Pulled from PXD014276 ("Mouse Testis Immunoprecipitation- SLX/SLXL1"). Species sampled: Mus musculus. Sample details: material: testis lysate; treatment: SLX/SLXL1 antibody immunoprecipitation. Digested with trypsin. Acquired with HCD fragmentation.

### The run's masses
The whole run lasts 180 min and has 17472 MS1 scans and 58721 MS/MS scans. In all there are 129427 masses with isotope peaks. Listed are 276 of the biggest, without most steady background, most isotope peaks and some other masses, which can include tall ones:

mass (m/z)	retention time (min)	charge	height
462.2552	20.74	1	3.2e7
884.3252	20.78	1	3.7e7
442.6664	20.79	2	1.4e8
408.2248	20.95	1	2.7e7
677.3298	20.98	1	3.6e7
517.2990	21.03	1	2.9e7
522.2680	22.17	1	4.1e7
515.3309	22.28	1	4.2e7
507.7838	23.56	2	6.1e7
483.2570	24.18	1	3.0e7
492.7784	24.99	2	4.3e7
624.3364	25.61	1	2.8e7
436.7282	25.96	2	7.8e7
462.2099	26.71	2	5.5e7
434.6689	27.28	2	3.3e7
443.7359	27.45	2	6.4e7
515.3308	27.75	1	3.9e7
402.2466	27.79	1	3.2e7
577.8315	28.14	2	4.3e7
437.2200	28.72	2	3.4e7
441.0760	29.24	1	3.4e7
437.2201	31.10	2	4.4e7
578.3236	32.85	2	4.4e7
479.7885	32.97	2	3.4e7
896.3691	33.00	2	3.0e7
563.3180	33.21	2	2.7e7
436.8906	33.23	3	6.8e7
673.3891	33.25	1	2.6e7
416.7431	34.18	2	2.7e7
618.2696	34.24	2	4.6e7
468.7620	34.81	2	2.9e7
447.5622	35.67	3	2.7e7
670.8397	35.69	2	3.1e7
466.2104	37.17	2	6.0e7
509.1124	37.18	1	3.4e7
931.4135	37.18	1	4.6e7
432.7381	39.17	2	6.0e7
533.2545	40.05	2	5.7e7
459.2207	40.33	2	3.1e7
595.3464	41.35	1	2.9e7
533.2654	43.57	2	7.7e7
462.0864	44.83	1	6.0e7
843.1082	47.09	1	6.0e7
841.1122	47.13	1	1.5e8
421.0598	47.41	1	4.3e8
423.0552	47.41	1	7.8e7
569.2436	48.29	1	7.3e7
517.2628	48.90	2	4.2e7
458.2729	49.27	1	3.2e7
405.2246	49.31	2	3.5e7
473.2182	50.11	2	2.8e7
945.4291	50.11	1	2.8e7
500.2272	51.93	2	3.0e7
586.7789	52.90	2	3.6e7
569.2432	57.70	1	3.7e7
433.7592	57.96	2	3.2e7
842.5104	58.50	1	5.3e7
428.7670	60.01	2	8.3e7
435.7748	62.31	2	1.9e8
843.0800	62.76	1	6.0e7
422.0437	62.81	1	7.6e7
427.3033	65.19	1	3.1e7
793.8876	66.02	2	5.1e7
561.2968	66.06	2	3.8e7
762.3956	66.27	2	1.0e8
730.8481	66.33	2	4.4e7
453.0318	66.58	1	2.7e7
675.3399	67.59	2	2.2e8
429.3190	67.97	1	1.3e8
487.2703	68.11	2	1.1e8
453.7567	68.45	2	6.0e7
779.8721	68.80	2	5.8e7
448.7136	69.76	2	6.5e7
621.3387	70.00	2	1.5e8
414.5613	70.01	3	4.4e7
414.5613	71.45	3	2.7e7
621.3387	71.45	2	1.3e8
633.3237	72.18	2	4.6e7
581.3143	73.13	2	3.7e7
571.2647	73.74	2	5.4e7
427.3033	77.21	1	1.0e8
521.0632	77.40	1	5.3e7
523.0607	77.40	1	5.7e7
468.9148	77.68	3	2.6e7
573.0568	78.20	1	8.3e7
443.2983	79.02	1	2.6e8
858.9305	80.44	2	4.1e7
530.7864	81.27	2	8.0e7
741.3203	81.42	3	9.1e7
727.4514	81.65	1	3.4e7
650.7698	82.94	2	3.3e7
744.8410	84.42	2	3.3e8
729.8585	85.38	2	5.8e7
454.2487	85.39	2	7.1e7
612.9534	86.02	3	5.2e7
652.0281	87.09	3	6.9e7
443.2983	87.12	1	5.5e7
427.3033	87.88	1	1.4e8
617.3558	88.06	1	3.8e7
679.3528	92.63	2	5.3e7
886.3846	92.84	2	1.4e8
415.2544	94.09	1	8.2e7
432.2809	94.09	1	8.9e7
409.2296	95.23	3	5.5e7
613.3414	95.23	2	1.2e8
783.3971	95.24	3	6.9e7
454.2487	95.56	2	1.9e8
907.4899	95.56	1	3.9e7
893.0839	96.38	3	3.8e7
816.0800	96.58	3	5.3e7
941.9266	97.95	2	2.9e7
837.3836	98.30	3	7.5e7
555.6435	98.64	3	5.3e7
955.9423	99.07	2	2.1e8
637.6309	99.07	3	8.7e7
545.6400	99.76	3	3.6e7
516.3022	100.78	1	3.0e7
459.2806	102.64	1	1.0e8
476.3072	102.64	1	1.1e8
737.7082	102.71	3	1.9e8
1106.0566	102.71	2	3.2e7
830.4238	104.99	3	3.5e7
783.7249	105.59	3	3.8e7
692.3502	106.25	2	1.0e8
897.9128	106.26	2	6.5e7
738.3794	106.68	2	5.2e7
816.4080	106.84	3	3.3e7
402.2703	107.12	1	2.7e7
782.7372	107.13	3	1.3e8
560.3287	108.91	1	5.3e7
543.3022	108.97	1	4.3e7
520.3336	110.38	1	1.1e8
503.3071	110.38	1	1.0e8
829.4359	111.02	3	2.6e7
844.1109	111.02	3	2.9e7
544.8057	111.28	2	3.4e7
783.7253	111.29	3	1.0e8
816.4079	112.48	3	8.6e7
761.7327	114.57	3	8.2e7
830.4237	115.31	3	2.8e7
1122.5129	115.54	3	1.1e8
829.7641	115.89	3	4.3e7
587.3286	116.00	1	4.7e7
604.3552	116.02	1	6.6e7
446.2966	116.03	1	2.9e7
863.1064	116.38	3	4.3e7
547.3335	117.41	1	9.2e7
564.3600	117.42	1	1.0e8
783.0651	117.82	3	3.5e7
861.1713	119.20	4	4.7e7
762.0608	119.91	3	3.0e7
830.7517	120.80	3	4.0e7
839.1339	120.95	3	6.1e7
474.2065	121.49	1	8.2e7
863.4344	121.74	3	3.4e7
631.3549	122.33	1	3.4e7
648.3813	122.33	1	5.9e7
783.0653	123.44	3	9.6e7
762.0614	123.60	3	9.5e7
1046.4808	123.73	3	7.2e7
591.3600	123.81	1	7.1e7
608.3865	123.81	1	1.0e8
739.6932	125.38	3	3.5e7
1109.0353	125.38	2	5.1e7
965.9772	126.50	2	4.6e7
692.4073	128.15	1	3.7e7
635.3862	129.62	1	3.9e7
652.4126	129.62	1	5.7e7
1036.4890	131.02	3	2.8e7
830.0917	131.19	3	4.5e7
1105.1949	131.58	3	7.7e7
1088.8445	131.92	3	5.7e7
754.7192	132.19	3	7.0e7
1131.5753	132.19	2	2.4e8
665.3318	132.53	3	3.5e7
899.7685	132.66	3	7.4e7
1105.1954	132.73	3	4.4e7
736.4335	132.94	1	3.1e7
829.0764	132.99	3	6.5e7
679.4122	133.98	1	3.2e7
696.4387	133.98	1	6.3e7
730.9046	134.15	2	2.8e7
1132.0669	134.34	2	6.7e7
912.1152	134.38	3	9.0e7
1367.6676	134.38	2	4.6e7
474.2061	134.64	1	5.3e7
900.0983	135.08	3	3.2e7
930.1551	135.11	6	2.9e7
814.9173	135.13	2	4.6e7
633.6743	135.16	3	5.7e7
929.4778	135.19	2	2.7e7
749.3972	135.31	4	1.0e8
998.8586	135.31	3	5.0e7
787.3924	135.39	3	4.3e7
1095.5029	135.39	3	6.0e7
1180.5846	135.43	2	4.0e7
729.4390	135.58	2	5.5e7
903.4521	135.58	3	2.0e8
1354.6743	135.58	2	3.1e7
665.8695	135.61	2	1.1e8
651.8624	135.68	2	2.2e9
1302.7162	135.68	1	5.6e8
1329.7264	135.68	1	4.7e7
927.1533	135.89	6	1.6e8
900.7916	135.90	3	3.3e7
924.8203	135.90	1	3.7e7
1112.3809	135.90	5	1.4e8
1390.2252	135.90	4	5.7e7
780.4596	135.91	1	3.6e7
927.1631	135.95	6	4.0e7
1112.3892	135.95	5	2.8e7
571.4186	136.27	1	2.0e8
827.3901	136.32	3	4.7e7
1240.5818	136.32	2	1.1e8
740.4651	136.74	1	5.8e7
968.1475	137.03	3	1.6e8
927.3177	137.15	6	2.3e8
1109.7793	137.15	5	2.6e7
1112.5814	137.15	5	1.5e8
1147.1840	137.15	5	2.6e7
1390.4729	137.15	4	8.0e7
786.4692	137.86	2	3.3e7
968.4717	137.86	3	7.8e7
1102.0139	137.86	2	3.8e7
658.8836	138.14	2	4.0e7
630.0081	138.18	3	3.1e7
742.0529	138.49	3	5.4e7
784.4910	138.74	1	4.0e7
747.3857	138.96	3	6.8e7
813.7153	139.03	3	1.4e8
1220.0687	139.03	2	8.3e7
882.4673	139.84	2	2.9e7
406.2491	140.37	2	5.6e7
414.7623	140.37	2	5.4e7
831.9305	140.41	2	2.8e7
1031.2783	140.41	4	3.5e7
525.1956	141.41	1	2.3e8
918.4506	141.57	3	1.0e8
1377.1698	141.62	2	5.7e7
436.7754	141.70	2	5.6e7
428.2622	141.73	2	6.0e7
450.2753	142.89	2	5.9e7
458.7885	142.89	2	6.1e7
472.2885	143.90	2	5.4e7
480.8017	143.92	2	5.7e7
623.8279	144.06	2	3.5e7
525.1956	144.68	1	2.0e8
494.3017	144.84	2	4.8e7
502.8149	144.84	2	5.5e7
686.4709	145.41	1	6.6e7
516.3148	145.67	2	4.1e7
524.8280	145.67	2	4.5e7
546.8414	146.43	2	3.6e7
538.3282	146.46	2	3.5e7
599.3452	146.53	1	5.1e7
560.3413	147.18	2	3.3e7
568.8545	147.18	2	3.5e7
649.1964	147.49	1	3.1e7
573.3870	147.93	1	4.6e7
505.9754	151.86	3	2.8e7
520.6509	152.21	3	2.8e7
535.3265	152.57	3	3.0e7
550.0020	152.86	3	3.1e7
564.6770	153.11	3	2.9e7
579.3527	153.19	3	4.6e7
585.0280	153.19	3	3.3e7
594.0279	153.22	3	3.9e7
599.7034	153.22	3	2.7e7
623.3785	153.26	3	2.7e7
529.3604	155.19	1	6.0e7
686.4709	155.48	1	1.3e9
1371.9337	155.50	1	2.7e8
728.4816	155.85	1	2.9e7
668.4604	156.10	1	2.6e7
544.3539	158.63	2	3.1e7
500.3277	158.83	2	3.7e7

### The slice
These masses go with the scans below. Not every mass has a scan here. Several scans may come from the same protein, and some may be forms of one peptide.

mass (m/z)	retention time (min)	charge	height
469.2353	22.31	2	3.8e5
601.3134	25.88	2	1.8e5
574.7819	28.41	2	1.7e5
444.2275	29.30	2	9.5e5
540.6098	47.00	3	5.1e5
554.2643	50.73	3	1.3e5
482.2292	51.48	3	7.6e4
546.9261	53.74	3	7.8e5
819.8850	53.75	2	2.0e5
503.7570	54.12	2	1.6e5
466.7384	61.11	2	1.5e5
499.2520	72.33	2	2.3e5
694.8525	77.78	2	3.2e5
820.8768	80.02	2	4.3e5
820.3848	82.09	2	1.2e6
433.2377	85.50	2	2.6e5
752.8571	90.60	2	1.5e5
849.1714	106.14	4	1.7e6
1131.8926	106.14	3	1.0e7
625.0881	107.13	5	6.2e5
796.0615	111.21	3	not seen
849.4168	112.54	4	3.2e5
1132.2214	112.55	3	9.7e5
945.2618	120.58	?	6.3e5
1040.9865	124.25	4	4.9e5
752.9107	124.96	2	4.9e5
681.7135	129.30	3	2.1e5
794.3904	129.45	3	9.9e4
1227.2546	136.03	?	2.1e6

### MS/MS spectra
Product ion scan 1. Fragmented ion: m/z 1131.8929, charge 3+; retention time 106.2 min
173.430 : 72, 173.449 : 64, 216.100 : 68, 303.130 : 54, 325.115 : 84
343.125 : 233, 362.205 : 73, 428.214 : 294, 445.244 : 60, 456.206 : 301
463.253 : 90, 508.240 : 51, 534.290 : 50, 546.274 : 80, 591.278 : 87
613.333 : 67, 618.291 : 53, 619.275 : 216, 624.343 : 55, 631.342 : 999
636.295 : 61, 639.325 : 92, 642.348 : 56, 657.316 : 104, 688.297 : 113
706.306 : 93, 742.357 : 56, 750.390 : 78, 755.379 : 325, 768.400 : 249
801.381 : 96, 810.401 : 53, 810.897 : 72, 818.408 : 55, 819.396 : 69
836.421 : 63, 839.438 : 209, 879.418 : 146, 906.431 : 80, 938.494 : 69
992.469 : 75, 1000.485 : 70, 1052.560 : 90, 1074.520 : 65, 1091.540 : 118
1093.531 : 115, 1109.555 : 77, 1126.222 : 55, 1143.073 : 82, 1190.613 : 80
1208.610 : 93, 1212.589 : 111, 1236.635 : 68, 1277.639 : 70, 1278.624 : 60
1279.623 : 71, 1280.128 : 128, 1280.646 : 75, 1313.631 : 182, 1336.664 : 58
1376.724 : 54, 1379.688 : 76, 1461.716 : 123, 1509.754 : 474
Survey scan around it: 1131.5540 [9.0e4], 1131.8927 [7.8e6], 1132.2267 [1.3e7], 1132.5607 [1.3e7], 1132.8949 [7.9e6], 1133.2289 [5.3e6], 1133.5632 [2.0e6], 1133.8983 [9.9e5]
Sequences that fit:
  QSSGLYSLSSVVSVTSSSQPVTC(+57.02)NVAHPATNTK, probability 0.99
Fragment annotation: 631.342 [y6+]; 1509.754 [y14+]; 755.379 [y14++]; 456.206 [b5-NH3+]; 768.400 [y7+]; 343.125 [b4-NH3+]; 619.275 [b6-NH3+]; 839.438 [y8+]; 1313.631 [y12+]; 1280.128 [y25++ isotope]; 1091.540 [b11-H2O+]; 1093.531 [y21++]; 1212.589 [y11+]; 657.316 [y12++]; 1208.610 [b12+]; 706.306 [b7-NH3+]; 1052.560 [y10+]; 463.253 [y4+]; 1143.073 [y22++]; 906.431 [y17++]; 1190.613 [b12-H2O+]; 750.390 [y7-H2O+]; 1109.555 [b11+]; 1379.688 [y27++]; 992.469 [b10-H2O+]; 362.205 [y3+]; 810.897 [y15-NH3++]; 1279.623 [y25++]; 1000.485 [y19++]; 1277.639 [b13-H2O+]; 819.396 [y15++]; 938.494 [y9+]; 216.100 [b2+]; 613.333 [y6-H2O+]; 836.421 [b8+]; 636.295 [b6+]; 445.244 [y4-H2O+]; 1278.624 [b13-NH3+]; 818.408 [b8-H2O+]; 1126.222 [p-NH3+++]; 1376.724 [b14-H2O+]; 303.130 [b3+]; 618.291 [b6-H2O+]; 810.401 [y15-H2O++]; 534.290 [y5+]

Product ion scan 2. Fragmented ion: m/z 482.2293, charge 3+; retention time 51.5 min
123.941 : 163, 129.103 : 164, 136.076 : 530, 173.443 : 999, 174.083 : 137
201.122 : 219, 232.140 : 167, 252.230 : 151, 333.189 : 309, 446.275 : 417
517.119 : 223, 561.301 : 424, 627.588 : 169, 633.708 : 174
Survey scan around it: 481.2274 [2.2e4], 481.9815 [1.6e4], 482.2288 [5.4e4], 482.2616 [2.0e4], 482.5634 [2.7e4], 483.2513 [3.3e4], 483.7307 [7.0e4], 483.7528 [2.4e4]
Sequences that fit:
  KEYNADYDLSAR, probability 0.90
Fragment annotation: 136.076 [imm. Y]; 561.301 [y5+]; 446.275 [y4+]; 333.189 [y3+]

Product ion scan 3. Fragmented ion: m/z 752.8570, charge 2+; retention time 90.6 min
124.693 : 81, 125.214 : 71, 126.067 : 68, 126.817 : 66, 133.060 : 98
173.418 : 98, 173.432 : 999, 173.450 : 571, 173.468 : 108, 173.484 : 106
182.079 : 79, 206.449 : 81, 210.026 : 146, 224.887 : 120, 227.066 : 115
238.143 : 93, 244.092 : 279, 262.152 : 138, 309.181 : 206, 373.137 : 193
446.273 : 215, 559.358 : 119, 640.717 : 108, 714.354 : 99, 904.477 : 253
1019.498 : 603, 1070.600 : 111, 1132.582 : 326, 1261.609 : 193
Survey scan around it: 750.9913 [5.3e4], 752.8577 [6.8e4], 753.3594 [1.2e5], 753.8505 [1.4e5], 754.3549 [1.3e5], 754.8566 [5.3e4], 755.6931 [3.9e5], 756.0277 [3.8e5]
Sequences that fit:
  DQEIDNC(+57.02)ALALSR, probability 0.99
Fragment annotation: 1019.498 [y9+]; 1132.582 [y10+]; 244.092 [b2+]; 904.477 [y8+]; 446.273 [y4+]; 373.137 [b3+]; 262.152 [y2+]; 559.358 [y5+]; 227.066 [b2-NH3+]

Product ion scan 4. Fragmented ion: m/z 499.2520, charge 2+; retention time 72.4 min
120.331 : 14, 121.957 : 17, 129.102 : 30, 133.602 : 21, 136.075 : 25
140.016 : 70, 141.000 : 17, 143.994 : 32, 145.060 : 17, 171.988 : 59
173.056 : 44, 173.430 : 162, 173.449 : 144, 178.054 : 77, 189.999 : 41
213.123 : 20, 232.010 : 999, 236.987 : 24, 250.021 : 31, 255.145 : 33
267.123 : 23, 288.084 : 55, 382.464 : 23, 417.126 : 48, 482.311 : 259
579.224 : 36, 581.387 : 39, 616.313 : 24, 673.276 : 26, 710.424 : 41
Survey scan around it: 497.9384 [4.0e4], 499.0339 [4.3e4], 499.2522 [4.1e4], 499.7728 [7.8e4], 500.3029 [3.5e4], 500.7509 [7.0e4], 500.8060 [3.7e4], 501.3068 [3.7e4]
Sequences that fit:
  DGDEVPLPR, probability 0.99
Fragment annotation: 482.311 [y4+]; 288.084 [b3+]; 417.126 [b4+]; 173.056 [b2+]; 710.424 [y6+]; 581.387 [y5+]; 255.145 [y2-NH3+]; 145.060 [a2+]

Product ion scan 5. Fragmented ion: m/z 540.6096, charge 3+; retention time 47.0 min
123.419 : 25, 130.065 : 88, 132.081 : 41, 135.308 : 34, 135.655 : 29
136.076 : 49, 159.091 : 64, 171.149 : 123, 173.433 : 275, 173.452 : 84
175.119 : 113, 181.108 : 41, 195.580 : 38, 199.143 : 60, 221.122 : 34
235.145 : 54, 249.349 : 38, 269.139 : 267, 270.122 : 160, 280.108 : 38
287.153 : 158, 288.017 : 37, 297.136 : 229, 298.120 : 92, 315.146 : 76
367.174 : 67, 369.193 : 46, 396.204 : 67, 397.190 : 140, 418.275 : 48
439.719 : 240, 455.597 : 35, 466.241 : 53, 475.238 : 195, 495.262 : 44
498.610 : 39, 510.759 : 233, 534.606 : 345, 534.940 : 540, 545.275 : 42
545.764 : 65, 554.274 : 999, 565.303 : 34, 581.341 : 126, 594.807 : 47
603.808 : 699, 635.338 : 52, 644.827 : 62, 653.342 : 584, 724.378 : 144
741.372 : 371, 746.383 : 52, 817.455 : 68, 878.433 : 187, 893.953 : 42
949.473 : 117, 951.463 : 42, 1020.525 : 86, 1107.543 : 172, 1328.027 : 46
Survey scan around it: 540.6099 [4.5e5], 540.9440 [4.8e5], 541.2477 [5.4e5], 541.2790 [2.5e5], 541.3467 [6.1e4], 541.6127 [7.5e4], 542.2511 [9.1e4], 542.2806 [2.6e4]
Sequences that fit:
  GAREVASTPASSFPSR, probability 0.70
Fragment annotation: 554.274 [y11++]; 603.808 [y12++]; 653.342 [b7-H2O+]; 534.940 [p-H2O+++ isotope]; 534.606 [p-H2O+++]; 475.238 [y9++]; 1107.543 [y11+]; 949.473 [y9+]; 175.119 [y1+]; 545.764 [y11-NH3++]; 746.383 [y14++]; 594.807 [y12-H2O++]; 495.262 [b5-H2O+]

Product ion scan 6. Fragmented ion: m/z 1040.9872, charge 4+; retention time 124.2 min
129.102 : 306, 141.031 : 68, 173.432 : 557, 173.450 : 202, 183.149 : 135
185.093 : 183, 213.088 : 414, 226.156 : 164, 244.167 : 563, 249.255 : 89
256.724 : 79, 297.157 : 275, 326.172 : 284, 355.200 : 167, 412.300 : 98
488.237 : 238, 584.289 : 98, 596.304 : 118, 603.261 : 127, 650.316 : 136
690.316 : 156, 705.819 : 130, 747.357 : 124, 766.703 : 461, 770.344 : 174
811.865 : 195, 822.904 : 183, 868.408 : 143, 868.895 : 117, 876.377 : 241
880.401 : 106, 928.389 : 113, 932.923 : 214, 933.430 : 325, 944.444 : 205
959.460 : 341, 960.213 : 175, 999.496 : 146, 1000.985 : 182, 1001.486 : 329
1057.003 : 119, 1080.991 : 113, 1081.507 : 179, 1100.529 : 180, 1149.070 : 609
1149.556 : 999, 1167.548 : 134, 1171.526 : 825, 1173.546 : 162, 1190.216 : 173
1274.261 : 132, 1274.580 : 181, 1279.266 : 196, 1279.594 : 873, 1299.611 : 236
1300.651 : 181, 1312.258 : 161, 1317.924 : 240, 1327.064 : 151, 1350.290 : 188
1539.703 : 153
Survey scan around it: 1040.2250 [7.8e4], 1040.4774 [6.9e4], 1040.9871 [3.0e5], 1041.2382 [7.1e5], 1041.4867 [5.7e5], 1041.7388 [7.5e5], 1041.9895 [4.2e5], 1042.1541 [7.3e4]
Sequences that fit:
  IPDPTAVRPEDWDENEPAQIEDSSAVKPDGWLDDEPK, probability 0.90
Fragment annotation: 1171.526 [y10+]; 1149.070 [y21++]; 244.167 [y2+]; 959.460 [y8+]; 1001.486 [y18++ isotope]; 933.430 [b16++ isotope]; 129.102 [y1-H2O+]; 326.172 [b3+]; 297.157 [internal-PAQ]; 488.237 [y4+]; 1299.611 [y11+]; 932.923 [b16++]; 944.444 [y17++]; 1279.266 [y34+++]; 1000.985 [y18++]; 1100.529 [y20++]; 355.200 [y3-H2O+]; 226.156 [y2-H2O+]; 1539.703 [y14-NH3+]; 868.408 [b15++]; 650.316 [y11++]; 183.149 [a2+]; 603.261 [y5+]; 596.304 [b11++]; 1080.991 [b19++]

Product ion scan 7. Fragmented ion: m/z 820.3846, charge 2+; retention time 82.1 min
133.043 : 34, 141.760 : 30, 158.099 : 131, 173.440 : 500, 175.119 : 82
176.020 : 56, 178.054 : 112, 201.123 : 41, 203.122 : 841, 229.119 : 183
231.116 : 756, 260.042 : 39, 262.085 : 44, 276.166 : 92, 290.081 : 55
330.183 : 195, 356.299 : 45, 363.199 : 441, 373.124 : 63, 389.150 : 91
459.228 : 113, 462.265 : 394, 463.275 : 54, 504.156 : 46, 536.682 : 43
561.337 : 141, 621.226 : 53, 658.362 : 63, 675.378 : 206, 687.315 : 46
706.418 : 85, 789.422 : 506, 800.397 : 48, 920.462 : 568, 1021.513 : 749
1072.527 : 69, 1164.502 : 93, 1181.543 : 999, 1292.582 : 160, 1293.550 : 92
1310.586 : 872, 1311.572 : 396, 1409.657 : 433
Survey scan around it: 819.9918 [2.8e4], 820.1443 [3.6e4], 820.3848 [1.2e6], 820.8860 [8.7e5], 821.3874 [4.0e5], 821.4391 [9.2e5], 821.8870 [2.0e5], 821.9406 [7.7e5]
Sequences that fit:
  MVVEC(+57.02)TMNNVVSTR, probability 0.99
Fragment annotation: 1181.543 [y10+]; 1310.586 [y11+]; 203.122 [a2+]; 231.116 [b2+]; 1021.513 [y9+]; 920.462 [y8+]; 789.422 [y7+]; 363.199 [y3+]; 1409.657 [y12+]; 462.265 [y4+]; 675.378 [y6+]; 330.183 [b3+]; 229.119 [internal-VE]; 1292.582 [y11-H2O+]; 561.337 [y5+]; 459.228 [b4+]; 1164.502 [y10-NH3+]; 1293.550 [y11-NH3+]; 276.166 [y2+]; 389.150 [internal-VEC(+57.02)]; 175.119 [y1+]; 290.081 [internal-EC(+57.02)]; 262.085 [internal-C(+57.02)T]; 201.123 [internal-VE-CO]; 133.043 [imm. C(cam)]

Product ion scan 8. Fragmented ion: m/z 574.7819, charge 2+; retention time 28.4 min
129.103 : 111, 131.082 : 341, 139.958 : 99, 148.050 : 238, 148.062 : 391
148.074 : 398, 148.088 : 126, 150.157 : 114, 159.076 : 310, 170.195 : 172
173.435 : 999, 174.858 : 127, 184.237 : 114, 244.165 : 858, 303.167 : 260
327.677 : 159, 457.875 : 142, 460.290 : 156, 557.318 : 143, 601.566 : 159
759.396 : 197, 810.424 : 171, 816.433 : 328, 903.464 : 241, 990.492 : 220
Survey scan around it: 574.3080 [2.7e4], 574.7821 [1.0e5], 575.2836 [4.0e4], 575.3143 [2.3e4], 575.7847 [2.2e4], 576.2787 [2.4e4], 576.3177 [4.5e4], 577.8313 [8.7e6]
Sequences that fit:
  SASSGSNSNIPK, probability 0.90
Fragment annotation: 244.165 [y2+]; 131.082 [a2+]; 816.433 [y8+]; 159.076 [b2+]; 903.464 [y9+]; 990.492 [y10+]; 759.396 [y7+]; 327.677 [y6-H2O++]; 129.103 [y1-H2O+]

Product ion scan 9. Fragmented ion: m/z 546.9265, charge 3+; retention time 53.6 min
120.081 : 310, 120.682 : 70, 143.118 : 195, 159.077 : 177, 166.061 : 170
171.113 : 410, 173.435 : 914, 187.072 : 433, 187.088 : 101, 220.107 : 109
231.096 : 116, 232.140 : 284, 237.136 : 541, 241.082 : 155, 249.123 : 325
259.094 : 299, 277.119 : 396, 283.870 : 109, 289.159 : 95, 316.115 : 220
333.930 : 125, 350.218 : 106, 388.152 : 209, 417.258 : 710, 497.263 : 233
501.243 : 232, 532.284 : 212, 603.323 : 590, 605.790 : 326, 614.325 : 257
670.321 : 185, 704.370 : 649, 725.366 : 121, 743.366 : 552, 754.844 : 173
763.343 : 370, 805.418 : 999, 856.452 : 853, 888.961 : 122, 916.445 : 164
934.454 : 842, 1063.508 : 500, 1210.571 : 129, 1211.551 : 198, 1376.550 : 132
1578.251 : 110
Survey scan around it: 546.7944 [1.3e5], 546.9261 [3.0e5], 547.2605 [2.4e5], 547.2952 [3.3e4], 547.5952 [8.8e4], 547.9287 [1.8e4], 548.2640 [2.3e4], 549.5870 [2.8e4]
Sequences that fit:
  LGEEFEETTADNRK, probability 0.99
Fragment annotation: 805.418 [y7+]; 934.454 [y8+]; 417.258 [y3+]; 704.370 [y6+]; 603.323 [y5+]; 1063.508 [y9+]; 187.072 [internal-GE]; 171.113 [b2+]; 277.119 [internal-EF]; 763.343 [y13++]; 605.790 [y10++]; 249.123 [internal-EF-CO]; 120.081 [imm. F]; 259.094 [internal-EE]; 316.115 [internal-GEE]; 532.284 [y4+]; 143.118 [a2+]; 159.077 [internal-GE-CO]; 916.445 [y8-H2O+]; 241.082 [internal-EE-H2O]; 1210.571 [y10+]; 231.096 [internal-ET]

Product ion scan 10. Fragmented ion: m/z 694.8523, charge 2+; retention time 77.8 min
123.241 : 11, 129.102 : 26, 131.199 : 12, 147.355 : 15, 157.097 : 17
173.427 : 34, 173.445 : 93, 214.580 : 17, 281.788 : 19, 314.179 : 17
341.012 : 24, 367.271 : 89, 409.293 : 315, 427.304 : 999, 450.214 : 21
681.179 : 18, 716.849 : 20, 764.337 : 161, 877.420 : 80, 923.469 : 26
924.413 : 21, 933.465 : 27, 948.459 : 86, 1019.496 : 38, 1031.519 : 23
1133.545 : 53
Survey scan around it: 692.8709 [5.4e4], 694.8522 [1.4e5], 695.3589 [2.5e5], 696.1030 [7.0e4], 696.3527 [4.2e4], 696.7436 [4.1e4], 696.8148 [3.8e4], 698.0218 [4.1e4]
Sequences that fit:
  GVVNAALGQEMGSR, probability 0.99
Fragment annotation: 764.337 [y7+]; 948.459 [y9+]; 877.420 [y8+]; 1133.545 [y11+]; 1019.496 [y10+]; 129.102 [a2+]; 450.214 [y4+]; 157.097 [b2+]

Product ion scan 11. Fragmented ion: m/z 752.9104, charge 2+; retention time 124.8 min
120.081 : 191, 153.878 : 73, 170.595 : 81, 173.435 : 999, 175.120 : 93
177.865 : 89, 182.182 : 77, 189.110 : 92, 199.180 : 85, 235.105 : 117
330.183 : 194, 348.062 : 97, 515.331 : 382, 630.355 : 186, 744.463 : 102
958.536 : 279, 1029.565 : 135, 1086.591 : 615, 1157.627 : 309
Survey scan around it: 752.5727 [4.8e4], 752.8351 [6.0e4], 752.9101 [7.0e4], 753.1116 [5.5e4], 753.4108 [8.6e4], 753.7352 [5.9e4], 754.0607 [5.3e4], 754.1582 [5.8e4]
Sequences that fit:
  FSLAGATNLN(+0.98)GGLLR, probability 0.99
Fragment annotation: 1086.591 [y11+]; 515.331 [y5+]; 1157.627 [y12+]; 958.536 [y9+]; 330.183 [b3-H2O+]; 120.081 [imm. F]; 630.355 [y6+]; 1029.565 [y10+]; 235.105 [b2+]; 175.120 [y1+]

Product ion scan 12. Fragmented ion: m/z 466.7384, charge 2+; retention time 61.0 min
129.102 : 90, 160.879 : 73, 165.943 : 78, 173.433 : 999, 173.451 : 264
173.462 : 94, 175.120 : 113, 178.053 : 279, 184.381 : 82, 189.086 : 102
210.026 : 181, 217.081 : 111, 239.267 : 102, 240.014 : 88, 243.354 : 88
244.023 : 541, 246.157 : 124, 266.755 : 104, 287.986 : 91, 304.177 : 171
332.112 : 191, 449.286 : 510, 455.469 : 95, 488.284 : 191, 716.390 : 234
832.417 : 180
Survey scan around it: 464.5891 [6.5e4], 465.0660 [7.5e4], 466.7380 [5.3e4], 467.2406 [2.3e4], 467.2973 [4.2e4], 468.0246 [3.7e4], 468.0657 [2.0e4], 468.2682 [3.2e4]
Sequences that fit:
  TDDLLEAR, probability 0.99
Fragment annotation: 716.390 [y6+]; 332.112 [b3+]; 488.284 [y4+]; 246.157 [y2+]; 175.120 [y1+]; 217.081 [b2+]; 189.086 [a2+]

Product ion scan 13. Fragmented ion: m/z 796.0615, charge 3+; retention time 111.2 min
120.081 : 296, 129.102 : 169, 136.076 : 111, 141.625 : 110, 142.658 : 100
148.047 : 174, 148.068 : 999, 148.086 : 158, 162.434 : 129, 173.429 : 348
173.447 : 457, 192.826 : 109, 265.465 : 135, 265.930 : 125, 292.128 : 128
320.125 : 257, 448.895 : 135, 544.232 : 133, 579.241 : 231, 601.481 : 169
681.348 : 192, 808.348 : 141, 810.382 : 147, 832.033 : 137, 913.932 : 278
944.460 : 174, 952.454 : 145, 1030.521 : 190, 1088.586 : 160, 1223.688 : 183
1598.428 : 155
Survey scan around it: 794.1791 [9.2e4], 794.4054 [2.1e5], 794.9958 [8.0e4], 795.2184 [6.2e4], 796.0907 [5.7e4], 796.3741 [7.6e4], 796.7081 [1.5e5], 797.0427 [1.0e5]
Sequences that fit: unassigned

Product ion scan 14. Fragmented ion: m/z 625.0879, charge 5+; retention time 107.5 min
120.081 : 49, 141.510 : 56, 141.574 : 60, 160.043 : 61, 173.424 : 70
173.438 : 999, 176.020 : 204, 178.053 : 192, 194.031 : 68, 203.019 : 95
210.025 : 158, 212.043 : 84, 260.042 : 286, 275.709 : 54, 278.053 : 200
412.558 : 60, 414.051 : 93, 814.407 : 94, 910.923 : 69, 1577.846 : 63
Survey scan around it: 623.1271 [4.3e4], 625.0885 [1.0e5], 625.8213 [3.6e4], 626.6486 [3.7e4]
Sequences that fit: unassigned

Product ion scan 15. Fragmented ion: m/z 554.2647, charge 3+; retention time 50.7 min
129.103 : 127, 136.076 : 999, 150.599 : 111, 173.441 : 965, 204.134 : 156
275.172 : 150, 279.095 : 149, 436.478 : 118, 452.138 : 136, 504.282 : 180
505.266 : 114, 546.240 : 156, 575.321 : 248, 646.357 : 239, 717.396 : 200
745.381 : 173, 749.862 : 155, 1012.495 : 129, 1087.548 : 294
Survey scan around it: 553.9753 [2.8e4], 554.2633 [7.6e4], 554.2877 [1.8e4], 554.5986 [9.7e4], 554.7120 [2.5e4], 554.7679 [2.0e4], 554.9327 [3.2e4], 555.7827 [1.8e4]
Sequences that fit:
  YDGTHPC(+57.02)LAAATQAGK, probability 0.99
Fragment annotation: 136.076 [imm. Y]; 1087.548 [y11+]; 575.321 [y6+]; 646.357 [y7+]; 717.396 [y8+]; 504.282 [y5+]; 204.134 [y2+]; 275.172 [y3+]; 279.095 [b2+]; 129.103 [y1-H2O+]

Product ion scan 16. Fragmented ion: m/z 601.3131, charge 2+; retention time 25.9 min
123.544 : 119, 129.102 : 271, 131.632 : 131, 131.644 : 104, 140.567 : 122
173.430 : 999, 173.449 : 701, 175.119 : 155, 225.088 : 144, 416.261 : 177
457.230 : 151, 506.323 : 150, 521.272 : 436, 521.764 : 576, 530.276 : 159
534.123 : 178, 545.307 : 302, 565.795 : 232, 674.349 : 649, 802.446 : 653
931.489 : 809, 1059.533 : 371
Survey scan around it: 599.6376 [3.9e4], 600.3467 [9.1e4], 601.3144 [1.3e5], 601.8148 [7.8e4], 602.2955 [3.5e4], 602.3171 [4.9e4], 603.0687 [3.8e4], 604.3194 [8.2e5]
Sequences that fit:
  AAQEKEELQR, probability 0.99
Fragment annotation: 931.489 [y7+]; 802.446 [y6+]; 674.349 [y5+]; 521.764 [y8-NH3++]; 521.272 [y8-H2O++]; 1059.533 [y8+]; 545.307 [y4+]; 565.795 [y9++]; 416.261 [y3+]; 530.276 [y8++]; 175.119 [y1+]

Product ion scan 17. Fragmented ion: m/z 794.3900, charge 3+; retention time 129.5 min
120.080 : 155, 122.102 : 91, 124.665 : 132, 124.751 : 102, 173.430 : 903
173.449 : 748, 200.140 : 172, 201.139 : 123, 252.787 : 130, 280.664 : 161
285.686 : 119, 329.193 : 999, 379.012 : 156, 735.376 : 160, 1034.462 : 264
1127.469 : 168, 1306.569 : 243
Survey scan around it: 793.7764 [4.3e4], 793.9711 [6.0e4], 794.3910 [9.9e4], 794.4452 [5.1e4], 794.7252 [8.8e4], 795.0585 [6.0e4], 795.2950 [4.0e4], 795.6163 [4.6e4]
Sequences that fit:
  IAQQFFQLVGGSASEC(+57.02)DTIPGR, probability 0.60
Fragment annotation: 329.193 [y3+]; 1034.462 [y9+]; 1306.569 [y13+]; 735.376 [b6+]; 120.080 [imm. F]

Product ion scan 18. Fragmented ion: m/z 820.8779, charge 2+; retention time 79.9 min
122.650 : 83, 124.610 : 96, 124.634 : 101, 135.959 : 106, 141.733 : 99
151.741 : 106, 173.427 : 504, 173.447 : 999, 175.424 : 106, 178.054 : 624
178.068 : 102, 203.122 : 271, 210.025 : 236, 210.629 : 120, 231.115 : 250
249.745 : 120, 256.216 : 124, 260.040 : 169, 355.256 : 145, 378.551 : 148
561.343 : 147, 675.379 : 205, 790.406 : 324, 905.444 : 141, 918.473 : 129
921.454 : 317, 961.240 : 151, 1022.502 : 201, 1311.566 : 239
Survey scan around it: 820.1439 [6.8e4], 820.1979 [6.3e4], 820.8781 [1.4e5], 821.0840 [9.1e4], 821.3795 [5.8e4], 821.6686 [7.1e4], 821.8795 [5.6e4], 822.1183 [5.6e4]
Against scan 7, this peptide measures about 0.99 Da heavier. Shared peaks include scan 7's b2+, y5+ and y6+. Moved by the same mass: that scan's y7+ to 790.406, y8+ to 921.454, y9+ to 1022.502, y11+ to 1311.566.
Sequences that fit:
  MVVEC(+57.02)TMN(+0.98)NVVSTR, probability 0.90
  MVVEC(+57.02)TMNN(+0.98)VVSTR, probability 0.05
The peaks do not settle the modification site.
Fragment annotation for the first candidate: 790.406 [y7+]; 921.454 [y8+]; 203.122 [a2+]; 231.115 [b2+]; 1311.566 [y11+]; 675.379 [y6+]; 1022.502 [y9+]; 561.343 [y5+]

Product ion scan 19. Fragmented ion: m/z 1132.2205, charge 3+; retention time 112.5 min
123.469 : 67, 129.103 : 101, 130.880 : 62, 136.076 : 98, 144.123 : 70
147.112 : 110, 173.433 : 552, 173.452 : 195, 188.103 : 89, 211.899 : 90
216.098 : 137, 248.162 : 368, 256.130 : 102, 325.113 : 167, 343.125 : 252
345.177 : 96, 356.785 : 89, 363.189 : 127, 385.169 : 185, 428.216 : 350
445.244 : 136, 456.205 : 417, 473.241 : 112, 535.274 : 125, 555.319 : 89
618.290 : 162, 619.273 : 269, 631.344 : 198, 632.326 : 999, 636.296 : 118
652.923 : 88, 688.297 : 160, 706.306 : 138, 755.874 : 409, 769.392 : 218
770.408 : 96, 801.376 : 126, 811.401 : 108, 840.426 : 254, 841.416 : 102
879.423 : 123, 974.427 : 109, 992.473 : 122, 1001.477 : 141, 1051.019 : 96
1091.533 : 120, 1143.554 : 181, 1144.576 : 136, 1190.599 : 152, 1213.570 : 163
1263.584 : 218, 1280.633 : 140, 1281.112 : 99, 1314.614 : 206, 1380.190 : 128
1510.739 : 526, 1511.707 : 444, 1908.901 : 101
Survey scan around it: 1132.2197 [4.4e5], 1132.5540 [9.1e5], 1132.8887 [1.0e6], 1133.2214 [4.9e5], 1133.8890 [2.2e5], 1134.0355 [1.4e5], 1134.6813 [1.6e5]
Compared with scan 1, this peptide measures about 0.98 Da heavier. The peaks in common include that scan's b2+ and b6+. Shifted by that mass: scan 1's y3+ to 363.189, y5+ to 535.274, y6+ to 632.326, y7+ to 769.392, y8+ to 840.426.
Sequences that fit:
  QSSGLYSLSSVVSVTSSSQPVTC(+57.02)NVAHPATN(+0.98)TK, probability 0.90
Fragment annotation: 632.326 [y6+]; 1510.739 [y14+]; 456.205 [b5-NH3+]; 755.874 [y14++]; 248.162 [y2+]; 619.273 [b6-NH3+]; 840.426 [y8+]; 343.125 [b4-NH3+]; 769.392 [y7+]; 1314.614 [y12+]; 1143.554 [y22++]; 1213.570 [y11+]; 618.290 [b6-H2O+]; 1190.599 [b12-H2O+]; 706.306 [b7-NH3+]; 216.098 [b2+]; 445.244 [a5+]; 1380.190 [y27++]; 363.189 [y3+]; 535.274 [y5+]; 992.473 [b10-H2O+]; 1091.533 [b11-H2O+]; 636.296 [b6+]; 473.241 [b5+]; 147.112 [y1+]; 811.401 [y15-NH3++]; 129.103 [y1-H2O+]; 136.076 [imm. Y]; 345.177 [y3-H2O+]; 188.103 [a2+]

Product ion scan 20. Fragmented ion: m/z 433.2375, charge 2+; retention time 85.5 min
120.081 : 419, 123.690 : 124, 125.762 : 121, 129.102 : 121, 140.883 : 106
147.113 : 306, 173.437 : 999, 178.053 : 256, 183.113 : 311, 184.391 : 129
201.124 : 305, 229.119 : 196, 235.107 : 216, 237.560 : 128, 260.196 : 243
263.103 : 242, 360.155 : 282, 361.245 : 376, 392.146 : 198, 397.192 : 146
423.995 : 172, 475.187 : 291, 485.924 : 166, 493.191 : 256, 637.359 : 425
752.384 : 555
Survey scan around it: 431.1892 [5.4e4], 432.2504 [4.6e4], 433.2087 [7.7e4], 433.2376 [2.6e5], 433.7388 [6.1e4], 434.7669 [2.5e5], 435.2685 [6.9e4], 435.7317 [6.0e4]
Sequences that fit:
  LDFETLK, probability 0.99
Fragment annotation: 752.384 [y6+]; 637.359 [y5+]; 120.081 [imm. F]; 361.245 [y3+]; 147.113 [y1+]; 201.124 [a2+]; 493.191 [internal-DFET]; 260.196 [y2+]; 392.146 [internal-DFE]; 229.119 [b2+]; 129.102 [y1-H2O+]

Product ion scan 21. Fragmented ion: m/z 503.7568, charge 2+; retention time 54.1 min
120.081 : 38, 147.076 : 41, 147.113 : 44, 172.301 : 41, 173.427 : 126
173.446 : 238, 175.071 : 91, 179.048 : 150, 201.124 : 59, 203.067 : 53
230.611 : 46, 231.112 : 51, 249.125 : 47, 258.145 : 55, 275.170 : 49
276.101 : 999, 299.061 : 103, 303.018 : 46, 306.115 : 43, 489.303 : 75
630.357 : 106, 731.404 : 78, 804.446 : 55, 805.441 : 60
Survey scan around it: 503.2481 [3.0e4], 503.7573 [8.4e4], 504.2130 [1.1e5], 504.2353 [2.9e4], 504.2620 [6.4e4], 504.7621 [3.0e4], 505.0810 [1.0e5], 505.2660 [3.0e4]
Sequences that fit:
  DSDSLTLQK, probability 0.85
Fragment annotation: 175.071 [a2+]; 489.303 [y4+]; 258.145 [y2-NH3+]; 804.446 [y7+]; 203.067 [b2+]; 275.170 [y2+]; 147.113 [y1+]

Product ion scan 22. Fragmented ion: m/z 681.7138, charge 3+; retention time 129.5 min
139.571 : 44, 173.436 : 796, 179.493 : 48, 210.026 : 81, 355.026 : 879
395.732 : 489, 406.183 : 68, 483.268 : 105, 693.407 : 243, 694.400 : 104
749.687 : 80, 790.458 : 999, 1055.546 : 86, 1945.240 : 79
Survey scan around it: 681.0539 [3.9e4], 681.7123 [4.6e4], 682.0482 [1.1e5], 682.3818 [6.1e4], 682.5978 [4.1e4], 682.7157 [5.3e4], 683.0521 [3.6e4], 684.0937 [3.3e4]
Sequences that fit:
  VVNQGTLLDDVVPPINPPR, probability 0.60
Fragment annotation: 790.458 [y7+]; 395.732 [y7++]; 693.407 [y6+]; 483.268 [y4+]; 1055.546 [b10+]

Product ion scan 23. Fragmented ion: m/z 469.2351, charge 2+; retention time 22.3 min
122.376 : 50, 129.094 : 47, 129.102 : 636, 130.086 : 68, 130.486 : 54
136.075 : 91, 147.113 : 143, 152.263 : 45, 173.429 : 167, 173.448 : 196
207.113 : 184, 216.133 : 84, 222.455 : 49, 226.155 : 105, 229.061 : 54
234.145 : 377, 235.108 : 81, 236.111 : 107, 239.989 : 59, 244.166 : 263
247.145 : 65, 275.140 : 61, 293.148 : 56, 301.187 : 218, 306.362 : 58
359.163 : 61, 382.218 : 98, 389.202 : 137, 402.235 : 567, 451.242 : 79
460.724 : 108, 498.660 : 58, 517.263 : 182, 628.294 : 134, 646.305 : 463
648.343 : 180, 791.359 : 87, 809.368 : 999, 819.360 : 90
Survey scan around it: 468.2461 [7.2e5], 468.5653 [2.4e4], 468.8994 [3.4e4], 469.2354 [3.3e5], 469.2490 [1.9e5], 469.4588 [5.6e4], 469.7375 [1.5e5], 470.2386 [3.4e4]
Sequences that fit:
  KYEDTGPK, probability 0.99
Fragment annotation: 809.368 [y7+]; 129.102 [y1-H2O+]; 402.235 [y4+]; 646.305 [y6+]; 244.166 [y2+]; 301.187 [y3+]; 517.263 [y5+]; 147.113 [y1+]; 628.294 [y6-H2O+]; 460.724 [p-NH3++]; 226.155 [y2-H2O+]; 136.075 [imm. Y]; 791.359 [b7+]; 130.086 [y1-NH3+]; 275.140 [b2-NH3+]

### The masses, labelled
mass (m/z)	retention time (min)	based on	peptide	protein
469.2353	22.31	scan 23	KYEDTGPK	Clgn
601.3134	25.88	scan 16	AAQEKEELQR	Ccdc39
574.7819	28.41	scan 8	SASSGSNSNIPK	Ccdc39
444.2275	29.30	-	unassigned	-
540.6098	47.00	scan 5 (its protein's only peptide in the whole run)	GAREVASTPASSFPSR (uncertain)	Scnn1a, if the peptide is right (rests on one peptide)
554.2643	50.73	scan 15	YDGTHPC(+57.02)LAAATQAGK	Bbs2
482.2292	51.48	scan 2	KEYNADYDLSAR	a variant or close relative of Mtx1
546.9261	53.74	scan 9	LGEEFEETTADNRK	Fabp9
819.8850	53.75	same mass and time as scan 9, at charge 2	LGEEFEETTADNRK	Fabp9
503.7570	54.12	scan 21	DSDSLTLQK	Ccdc39
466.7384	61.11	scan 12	TDDLLEAR	Adad1
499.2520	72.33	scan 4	DGDEVPLPR	Mtx1
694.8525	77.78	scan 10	GVVNAALGQEMGSR	Ift56
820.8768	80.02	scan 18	MVVEC(+57.02)TMN(+0.98)NVVSTR (site uncertain)	Fabp9
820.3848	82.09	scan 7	MVVEC(+57.02)TMNNVVSTR	Fabp9
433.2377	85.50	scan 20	LDFETLK	Ccdc39 (or a close relative)
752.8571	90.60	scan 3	DQEIDNC(+57.02)ALALSR	Ccdc39
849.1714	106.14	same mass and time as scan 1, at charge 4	QSSGLYSLSSVVSVTSSSQPVTC(+57.02)NVAHPATNTK	-
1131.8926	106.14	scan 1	QSSGLYSLSSVVSVTSSSQPVTC(+57.02)NVAHPATNTK	-
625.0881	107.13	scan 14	unassigned	-
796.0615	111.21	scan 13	unassigned	-
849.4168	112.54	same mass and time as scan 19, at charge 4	QSSGLYSLSSVVSVTSSSQPVTC(+57.02)NVAHPATN(+0.98)TK	-
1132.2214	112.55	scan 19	QSSGLYSLSSVVSVTSSSQPVTC(+57.02)NVAHPATN(+0.98)TK	-
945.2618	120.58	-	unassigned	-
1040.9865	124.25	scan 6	IPDPTAVRPEDWDENEPAQIEDSSAVKPDGWLDDEPK	Clgn
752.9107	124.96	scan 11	FSLAGATNLN(+0.98)GGLLR	Itih1
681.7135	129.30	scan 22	VVNQGTLLDDVVPPINPPR (uncertain)	Clgn, if the peptide is right
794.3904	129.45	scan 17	IAQQFFQLVGGSASEC(+57.02)DTIPGR (uncertain)	Ift56, if the peptide is right
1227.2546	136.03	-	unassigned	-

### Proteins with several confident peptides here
- Scans 2 and 4: 2 peptides of Metaxin-1 (Mtx1, P47802) or of its close relatives.
- Scans 3, 8, 16, 20 and 21: 5 peptides of Coiled-coil domain-containing protein 39 (Ccdc39, Q9D5Y1). These scans cover residues 154-162, 238-250, 440-446, 667-676 and 920-931 of its 937 residues. 1 of the peptides could also come from a close relative.
- Scans 6 and 23: 2 peptides of Calmegin (Clgn, P52194). These scans cover residues 284-320 and 499-506 of its 611 residues. Scan 22 may belong here too.
- Scans 7, 9 and 18: 2 peptides of Fatty acid-binding protein 9 (Fabp9, O08716). These scans cover residues 67-80 and 114-127 of its 132 residues.